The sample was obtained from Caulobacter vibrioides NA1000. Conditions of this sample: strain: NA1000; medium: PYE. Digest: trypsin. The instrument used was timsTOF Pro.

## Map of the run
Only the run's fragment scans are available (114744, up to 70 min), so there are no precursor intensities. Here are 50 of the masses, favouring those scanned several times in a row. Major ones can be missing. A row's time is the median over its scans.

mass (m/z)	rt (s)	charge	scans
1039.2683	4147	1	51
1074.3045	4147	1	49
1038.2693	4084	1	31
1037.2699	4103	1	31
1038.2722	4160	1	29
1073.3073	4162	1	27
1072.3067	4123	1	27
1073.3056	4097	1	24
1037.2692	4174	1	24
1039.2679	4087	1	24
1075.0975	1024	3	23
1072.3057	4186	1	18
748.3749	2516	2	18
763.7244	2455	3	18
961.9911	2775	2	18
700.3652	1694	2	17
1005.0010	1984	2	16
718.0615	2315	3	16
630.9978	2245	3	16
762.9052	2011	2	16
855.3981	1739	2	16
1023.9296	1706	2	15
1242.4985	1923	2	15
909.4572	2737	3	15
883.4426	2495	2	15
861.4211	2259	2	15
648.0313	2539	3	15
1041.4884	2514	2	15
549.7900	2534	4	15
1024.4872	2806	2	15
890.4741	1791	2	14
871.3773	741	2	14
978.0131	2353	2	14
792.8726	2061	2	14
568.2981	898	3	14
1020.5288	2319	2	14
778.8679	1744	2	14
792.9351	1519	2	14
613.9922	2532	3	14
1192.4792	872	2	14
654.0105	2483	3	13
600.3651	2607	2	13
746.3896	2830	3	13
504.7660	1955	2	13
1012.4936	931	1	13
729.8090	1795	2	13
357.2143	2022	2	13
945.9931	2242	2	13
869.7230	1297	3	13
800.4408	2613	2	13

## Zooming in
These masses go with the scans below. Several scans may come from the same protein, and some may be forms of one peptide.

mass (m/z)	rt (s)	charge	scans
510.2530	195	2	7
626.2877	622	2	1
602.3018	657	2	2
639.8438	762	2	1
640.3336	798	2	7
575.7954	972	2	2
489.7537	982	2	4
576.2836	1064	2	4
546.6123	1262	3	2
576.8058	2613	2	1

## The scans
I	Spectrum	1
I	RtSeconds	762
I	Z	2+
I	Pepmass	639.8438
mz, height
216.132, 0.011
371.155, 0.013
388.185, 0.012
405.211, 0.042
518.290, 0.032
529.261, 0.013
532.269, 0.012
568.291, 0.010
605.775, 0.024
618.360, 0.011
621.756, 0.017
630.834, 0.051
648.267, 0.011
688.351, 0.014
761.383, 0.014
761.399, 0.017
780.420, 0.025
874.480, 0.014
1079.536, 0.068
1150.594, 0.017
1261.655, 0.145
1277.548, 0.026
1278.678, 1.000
What each peak is:
405.211 → y4
518.290 → y5
780.420 → y7
1079.536 → y10
1150.594 → y11
761.399 → b7
874.480 → b8
216.132 → y2-H2O
388.185 → y4-NH3
630.834 → precursor-H2O++
1278.678 → precursor
Interpretation: KAGNQYVINGSK (prob. 90%)
Source protein: Acyl-[acyl-carrier-protein] dehydrogenase MbtN (CCNA_00077, A0A0H3C2N9)

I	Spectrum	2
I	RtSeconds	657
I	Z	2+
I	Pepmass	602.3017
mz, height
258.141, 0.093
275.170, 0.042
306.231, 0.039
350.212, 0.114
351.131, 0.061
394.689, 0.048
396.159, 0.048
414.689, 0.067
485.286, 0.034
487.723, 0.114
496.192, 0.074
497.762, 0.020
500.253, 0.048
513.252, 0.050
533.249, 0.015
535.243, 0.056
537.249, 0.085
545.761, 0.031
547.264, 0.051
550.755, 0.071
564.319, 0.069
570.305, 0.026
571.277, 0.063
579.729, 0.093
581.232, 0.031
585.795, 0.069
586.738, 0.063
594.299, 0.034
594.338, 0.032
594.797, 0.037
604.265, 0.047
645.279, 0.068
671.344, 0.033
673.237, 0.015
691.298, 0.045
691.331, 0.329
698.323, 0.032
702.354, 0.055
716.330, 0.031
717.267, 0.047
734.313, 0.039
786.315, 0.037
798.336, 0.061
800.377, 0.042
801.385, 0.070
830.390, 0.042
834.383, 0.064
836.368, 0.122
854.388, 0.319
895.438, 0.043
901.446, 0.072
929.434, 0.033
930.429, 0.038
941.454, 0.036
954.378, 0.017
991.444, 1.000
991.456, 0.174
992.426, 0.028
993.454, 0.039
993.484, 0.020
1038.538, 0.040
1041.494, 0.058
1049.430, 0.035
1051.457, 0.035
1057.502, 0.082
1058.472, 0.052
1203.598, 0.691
What each peak is:
275.170 → y2
533.249 → y4
691.331 → y6
854.388 → y7
991.444 → y8
545.761 → y9++
350.212 → b3
570.305 → b5
671.344 → b6
929.434 → b8
1057.502 → b9
258.141 → y2-NH3
836.368 → y7-H2O
487.723 → y8-NH3++
537.249 → y9-NH3++
1203.598 → precursor
Interpretation: IVHYGTEEQK (prob. 99%)
Source protein: Acyl-[acyl-carrier-protein] dehydrogenase MbtN (CCNA_00077, A0A0H3C2N9)

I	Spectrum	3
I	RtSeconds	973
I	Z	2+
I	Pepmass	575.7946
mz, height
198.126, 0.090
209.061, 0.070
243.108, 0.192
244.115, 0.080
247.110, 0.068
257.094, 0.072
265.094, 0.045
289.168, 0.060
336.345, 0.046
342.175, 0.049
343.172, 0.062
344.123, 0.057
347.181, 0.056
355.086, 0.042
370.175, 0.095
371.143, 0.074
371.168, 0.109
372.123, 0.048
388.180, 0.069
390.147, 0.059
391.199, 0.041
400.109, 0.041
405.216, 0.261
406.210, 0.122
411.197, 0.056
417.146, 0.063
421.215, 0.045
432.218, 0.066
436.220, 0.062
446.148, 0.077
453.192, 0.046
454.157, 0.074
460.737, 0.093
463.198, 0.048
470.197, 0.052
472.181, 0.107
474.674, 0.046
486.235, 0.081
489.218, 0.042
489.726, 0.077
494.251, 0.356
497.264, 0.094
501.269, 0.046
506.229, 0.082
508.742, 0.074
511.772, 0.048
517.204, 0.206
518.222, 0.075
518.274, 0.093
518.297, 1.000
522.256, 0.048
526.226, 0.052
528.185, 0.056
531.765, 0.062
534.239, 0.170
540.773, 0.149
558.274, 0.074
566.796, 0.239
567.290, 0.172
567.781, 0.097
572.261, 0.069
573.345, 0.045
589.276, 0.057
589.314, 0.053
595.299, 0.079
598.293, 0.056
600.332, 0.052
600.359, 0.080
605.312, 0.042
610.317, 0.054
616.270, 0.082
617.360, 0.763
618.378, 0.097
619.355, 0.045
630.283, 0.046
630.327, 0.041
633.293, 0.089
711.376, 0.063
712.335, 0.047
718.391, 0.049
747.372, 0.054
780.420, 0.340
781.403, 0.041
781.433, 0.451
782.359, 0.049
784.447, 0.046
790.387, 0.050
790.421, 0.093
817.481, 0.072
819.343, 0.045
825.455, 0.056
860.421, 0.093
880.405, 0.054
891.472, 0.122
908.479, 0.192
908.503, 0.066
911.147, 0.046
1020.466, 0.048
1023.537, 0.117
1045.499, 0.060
Compared with scan 1, this peptide measures about 128.10 Da lighter. The peaks in common include scan 1's y4, y5 and y7. Moved by the same mass: scan 1's b7 to 633.293 (b6 here).
What each peak is:
405.216 → y4
518.297 → y5
617.360 → y6
780.420 → y7
908.479 → y8
511.772 → y9++
243.108 → b3
371.168 → b4
534.239 → b5
633.293 → b6
860.421 → b8
388.180 → y4-NH3
501.269 → y5-NH3
600.332 → y6-NH3
891.472 → y8-NH3
531.765 → y10-NH3++
517.204 → b5-NH3
616.270 → b6-NH3
343.172 → a4
566.796 → precursor-H2O++
567.290 → precursor-NH3++
391.199 → internal QYV
Interpretation: AGNQYVINGSK (prob. 99%)
Source protein: Acyl-[acyl-carrier-protein] dehydrogenase MbtN (CCNA_00077, A0A0H3C2N9)

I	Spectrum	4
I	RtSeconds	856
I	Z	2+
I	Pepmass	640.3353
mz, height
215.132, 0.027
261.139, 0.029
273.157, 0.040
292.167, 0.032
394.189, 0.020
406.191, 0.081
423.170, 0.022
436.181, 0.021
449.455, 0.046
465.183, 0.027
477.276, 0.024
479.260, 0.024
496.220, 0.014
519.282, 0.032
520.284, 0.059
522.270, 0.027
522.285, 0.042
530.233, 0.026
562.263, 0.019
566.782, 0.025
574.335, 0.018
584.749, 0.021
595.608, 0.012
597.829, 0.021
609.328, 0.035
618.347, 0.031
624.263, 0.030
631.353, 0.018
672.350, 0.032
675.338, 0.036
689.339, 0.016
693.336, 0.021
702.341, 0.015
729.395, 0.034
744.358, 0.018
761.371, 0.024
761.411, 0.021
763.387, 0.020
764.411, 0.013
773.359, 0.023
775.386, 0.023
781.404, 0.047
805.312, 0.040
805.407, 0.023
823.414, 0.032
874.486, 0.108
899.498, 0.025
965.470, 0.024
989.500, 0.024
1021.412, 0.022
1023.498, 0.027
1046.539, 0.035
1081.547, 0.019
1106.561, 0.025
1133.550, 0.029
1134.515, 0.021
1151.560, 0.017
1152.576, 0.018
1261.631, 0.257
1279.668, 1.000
Compared with scan 1, the neutral mass is about 0.98 Da heavier. Recurring here: scan 1's b8. Shifted by that mass: scan 1's y4 to 406.191, y5 to 519.282, y7 to 781.404, y11 to 1151.560.
What each peak is:
406.191 → y4
519.282 → y5
618.347 → y6
781.404 → y7
1023.498 → y9
1151.560 → y11
874.486 → b8
989.500 → b9
1046.539 → b10
1133.550 → b11
273.157 → y3-H2O
763.387 → y7-H2O
744.358 → b7-NH3
Interpretation: KAGNQYVIN[Deamidated]GSK (prob. 98%)
Source protein: Acyl-[acyl-carrier-protein] dehydrogenase MbtN (CCNA_00077, A0A0H3C2N9)

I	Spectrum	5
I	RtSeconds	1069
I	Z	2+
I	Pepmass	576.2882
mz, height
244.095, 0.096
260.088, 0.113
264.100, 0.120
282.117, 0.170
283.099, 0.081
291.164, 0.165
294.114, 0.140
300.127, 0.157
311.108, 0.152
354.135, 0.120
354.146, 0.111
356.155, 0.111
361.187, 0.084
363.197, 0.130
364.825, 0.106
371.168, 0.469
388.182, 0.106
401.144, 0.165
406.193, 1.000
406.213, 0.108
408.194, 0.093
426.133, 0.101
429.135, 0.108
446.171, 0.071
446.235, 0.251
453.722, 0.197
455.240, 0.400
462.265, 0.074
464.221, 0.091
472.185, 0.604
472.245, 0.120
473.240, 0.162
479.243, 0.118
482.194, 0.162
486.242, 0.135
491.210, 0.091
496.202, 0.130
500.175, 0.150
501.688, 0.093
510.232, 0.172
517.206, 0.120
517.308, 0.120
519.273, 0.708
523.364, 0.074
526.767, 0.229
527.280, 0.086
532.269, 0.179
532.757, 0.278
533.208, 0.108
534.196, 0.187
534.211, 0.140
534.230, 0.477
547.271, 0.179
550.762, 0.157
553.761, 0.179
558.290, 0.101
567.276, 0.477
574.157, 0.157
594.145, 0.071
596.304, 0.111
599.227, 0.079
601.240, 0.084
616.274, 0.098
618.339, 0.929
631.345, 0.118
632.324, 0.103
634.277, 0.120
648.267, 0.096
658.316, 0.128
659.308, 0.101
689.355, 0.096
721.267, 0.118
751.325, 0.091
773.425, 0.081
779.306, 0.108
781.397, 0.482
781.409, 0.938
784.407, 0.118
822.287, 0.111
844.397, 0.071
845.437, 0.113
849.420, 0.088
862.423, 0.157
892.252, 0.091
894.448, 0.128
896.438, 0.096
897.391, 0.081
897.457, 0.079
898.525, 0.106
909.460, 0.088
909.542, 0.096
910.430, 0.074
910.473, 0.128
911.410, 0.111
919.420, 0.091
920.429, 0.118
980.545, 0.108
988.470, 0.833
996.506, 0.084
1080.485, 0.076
Compared with scan 3, the neutral mass is about 0.99 Da heavier. The peaks in common include scan 3's b4 and b5. Shifted by that mass: scan 3's y4 to 406.193, y5 to 519.273, y6 to 618.339, y7 to 781.409, y8 to 909.460.
What each peak is:
291.164 → y3
406.193 → y4
519.273 → y5
618.339 → y6
781.409 → y7
909.460 → y8
455.240 → y8++
371.168 → b4
534.230 → b5
388.182 → y4-H2O
446.235 → y8-H2O++
354.146 → b4-NH3
517.206 → b5-NH3
616.274 → b6-NH3
844.397 → b8-NH3
567.276 → precursor-H2O++
260.088 → internal N[Deamidated]GS
Interpretation: AGNQYVIN[Deamidated]GSK (prob. 98%)
Source protein: Acyl-[acyl-carrier-protein] dehydrogenase MbtN (CCNA_00077, A0A0H3C2N9)

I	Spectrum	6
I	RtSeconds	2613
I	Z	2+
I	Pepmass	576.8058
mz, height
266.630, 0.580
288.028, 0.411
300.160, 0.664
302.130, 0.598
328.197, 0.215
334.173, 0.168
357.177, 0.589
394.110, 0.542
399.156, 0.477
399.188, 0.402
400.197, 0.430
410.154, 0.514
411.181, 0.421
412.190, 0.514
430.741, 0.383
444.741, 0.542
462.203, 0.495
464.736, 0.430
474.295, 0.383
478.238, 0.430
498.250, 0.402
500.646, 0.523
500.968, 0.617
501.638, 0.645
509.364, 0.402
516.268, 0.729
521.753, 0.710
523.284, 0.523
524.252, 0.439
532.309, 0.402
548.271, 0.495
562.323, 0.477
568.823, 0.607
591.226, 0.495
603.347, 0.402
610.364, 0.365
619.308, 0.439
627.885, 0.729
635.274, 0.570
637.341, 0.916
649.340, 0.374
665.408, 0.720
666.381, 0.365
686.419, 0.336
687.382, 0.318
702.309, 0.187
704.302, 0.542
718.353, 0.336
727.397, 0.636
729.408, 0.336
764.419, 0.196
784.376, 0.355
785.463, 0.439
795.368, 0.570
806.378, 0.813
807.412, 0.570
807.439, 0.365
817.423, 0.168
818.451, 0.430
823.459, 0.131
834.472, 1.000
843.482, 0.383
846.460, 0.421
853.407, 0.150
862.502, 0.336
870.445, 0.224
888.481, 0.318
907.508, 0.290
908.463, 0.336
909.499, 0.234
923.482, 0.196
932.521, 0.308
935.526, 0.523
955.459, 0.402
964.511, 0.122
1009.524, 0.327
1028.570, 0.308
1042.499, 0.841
What each peak is: no ion series assigned
Interpretation: unassigned

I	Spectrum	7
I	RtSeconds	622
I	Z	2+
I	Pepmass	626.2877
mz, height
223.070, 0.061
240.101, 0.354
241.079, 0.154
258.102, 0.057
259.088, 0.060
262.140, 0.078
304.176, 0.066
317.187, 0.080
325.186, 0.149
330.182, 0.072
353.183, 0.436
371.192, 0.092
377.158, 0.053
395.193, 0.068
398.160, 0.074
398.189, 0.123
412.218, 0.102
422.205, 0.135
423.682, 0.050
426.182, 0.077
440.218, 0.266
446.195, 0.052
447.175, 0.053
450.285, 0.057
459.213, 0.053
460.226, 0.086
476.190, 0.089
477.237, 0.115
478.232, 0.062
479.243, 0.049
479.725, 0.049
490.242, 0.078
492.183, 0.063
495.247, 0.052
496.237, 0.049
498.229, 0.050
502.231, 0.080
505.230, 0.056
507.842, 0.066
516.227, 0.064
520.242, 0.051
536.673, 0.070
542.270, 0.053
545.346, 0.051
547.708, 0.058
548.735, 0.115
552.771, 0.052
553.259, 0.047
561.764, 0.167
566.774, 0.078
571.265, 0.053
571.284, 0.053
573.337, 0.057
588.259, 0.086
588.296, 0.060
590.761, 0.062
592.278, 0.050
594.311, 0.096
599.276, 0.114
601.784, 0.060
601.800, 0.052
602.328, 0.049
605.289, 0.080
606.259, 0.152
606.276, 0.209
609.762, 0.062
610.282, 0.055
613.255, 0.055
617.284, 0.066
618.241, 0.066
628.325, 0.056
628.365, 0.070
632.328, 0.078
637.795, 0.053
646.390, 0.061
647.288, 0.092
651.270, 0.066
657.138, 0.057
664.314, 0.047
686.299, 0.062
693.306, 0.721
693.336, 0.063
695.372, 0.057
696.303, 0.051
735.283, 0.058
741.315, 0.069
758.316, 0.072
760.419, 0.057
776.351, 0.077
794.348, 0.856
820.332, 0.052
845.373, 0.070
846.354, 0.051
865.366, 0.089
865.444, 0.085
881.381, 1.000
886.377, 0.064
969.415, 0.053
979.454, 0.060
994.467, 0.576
What each peak is:
477.237 → y4
606.276 → y5
693.306 → y6
794.348 → y7
881.381 → y8
994.467 → y9
561.764 → y10++
371.192 → b3
330.182 → y3-H2O
459.213 → y4-H2O
588.259 → y5-H2O
776.351 → y7-H2O
552.771 → y10-H2O++
553.259 → y10-NH3++
240.101 → b2-H2O
241.079 → b2-NH3
353.183 → b3-H2O
440.218 → b4-H2O
758.316 → b7-NH3
886.377 → b8-H2O
617.284 → precursor-H2O++
Interpretation: EQLSTSEENSK (prob. 99%)
Source protein: Alpha-S2-casein (CSN1S2, P02663, Bos taurus), a common contaminant

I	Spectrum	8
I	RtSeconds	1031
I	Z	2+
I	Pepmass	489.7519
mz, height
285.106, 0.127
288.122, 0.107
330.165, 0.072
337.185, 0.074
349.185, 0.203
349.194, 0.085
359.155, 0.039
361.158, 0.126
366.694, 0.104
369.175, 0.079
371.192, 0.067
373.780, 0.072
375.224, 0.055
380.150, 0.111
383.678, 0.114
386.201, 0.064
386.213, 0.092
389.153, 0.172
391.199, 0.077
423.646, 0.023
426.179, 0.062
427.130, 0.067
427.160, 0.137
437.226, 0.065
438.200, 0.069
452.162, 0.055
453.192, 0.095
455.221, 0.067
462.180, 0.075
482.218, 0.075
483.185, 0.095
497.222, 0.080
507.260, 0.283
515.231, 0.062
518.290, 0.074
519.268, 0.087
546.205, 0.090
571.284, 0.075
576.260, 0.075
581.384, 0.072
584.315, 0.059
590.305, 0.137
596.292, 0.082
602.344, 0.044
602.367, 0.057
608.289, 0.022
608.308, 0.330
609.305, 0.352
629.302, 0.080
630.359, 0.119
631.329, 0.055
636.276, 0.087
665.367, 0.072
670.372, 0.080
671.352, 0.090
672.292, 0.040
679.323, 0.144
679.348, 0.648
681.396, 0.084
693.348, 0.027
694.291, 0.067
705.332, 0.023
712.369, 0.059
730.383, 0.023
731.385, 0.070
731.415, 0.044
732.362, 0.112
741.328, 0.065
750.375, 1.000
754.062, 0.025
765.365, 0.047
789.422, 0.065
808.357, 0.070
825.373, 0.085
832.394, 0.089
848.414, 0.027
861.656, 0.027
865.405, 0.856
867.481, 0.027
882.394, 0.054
What each peak is:
349.194 → y3
507.260 → y5
608.308 → y6
679.348 → y7
750.375 → y8
865.405 → y9
371.192 → b4
832.394 → b9
590.305 → y6-H2O
732.362 → y8-H2O
366.694 → y8-H2O++
359.155 → internal DAAT
Interpretation: LDAATASMAK (prob. 99%)
Source protein: Acyl-[acyl-carrier-protein] dehydrogenase MbtN (CCNA_00077, A0A0H3C2N9)

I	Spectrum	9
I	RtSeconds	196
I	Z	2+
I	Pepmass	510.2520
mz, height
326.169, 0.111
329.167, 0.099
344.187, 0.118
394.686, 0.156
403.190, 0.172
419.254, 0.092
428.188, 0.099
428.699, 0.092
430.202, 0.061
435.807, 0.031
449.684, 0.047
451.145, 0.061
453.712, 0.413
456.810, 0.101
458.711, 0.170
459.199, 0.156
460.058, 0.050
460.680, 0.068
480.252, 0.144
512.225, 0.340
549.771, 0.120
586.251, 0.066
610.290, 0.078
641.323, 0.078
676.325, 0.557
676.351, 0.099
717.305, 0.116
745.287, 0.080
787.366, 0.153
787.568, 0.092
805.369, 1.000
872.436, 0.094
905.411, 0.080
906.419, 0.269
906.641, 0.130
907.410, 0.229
What each peak is:
676.325 → y5
805.369 → y6
403.190 → y6++
906.419 → y7
453.712 → y7++
344.187 → b3
787.366 → y6-H2O
326.169 → b3-H2O
Interpretation: LTEEEKN[Deamidated]R (prob. 40%)
Source protein: Alpha-S2-casein (CSN1S2, P02663, Bos taurus), a common contaminant, if the peptide is right

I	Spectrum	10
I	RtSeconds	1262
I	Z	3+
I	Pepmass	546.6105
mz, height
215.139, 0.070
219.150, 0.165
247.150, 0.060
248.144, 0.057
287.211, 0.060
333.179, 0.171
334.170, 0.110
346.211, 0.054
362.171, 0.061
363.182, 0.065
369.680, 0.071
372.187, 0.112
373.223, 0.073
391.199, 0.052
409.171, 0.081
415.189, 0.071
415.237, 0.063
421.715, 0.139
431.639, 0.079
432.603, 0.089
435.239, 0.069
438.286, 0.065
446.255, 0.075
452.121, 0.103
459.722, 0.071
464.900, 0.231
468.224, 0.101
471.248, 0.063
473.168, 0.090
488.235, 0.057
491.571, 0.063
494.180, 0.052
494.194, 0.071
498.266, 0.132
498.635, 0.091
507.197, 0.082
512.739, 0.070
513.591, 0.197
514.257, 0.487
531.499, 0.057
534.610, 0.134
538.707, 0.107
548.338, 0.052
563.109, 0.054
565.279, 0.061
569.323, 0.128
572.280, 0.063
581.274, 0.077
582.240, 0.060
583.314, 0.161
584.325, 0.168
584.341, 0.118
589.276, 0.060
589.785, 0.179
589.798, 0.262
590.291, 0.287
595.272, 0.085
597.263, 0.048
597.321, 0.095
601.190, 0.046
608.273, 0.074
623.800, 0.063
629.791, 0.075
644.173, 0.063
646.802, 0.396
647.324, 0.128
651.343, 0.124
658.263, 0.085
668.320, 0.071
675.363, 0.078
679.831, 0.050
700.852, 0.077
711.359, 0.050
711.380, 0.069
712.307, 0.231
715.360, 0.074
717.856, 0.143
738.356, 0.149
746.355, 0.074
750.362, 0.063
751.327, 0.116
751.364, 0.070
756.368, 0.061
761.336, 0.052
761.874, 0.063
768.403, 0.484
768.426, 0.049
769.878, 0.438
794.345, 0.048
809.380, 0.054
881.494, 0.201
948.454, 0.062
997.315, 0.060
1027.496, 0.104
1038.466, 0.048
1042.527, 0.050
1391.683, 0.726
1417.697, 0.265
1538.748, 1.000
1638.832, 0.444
What each peak is:
333.179 → y3
446.255 → y4
583.314 → y5
711.380 → y6
768.403 → y7
881.494 → y8
589.785 → y10++
646.802 → y11++
1391.683 → y12
1538.748 → y13
769.878 → y13++
513.591 → y13+++
346.211 → b3
597.321 → b5
717.856 → b12++
746.355 → b13++
751.364 → y7-NH3
512.739 → y9-NH3++
581.274 → y10-NH3++
1038.466 → b9-NH3
219.150 → a2
Interpretation: VFVNHC[Carbamidomethyl]IGQHLEGK (prob. 99%)
Source protein: Acyl-[acyl-carrier-protein] dehydrogenase MbtN (CCNA_00077, A0A0H3C2N9)

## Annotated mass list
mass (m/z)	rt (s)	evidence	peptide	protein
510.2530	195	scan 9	LTEEEKN[Deamidated]R (only a guess)	CSN1S2 of Bos taurus, a contaminant, if the peptide is right
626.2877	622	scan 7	EQLSTSEENSK	CSN1S2 of Bos taurus, a contaminant
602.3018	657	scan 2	IVHYGTEEQK	Acyl-[acyl-carrier-protein] dehydrogenase MbtN (A0A0H3C2N9)
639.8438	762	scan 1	KAGNQYVINGSK	Acyl-[acyl-carrier-protein] dehydrogenase MbtN (A0A0H3C2N9)
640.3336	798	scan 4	KAGNQYVIN[Deamidated]GSK	Acyl-[acyl-carrier-protein] dehydrogenase MbtN (A0A0H3C2N9)
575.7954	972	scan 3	AGNQYVINGSK	Acyl-[acyl-carrier-protein] dehydrogenase MbtN (A0A0H3C2N9)
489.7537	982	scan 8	LDAATASMAK	Acyl-[acyl-carrier-protein] dehydrogenase MbtN (A0A0H3C2N9)
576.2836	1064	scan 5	AGNQYVIN[Deamidated]GSK	Acyl-[acyl-carrier-protein] dehydrogenase MbtN (A0A0H3C2N9)
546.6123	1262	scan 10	VFVNHC[Carbamidomethyl]IGQHLEGK	Acyl-[acyl-carrier-protein] dehydrogenase MbtN (A0A0H3C2N9)
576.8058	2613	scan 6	no label	-

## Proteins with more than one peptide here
- Scans 1, 2, 3, 4, 5, 8 and 10: 5 peptides of Acyl-[acyl-carrier-protein] dehydrogenase MbtN (CCNA_00077, A0A0H3C2N9). These scans cover residues 106-115, 151-162 and 311-334 of its 391 residues.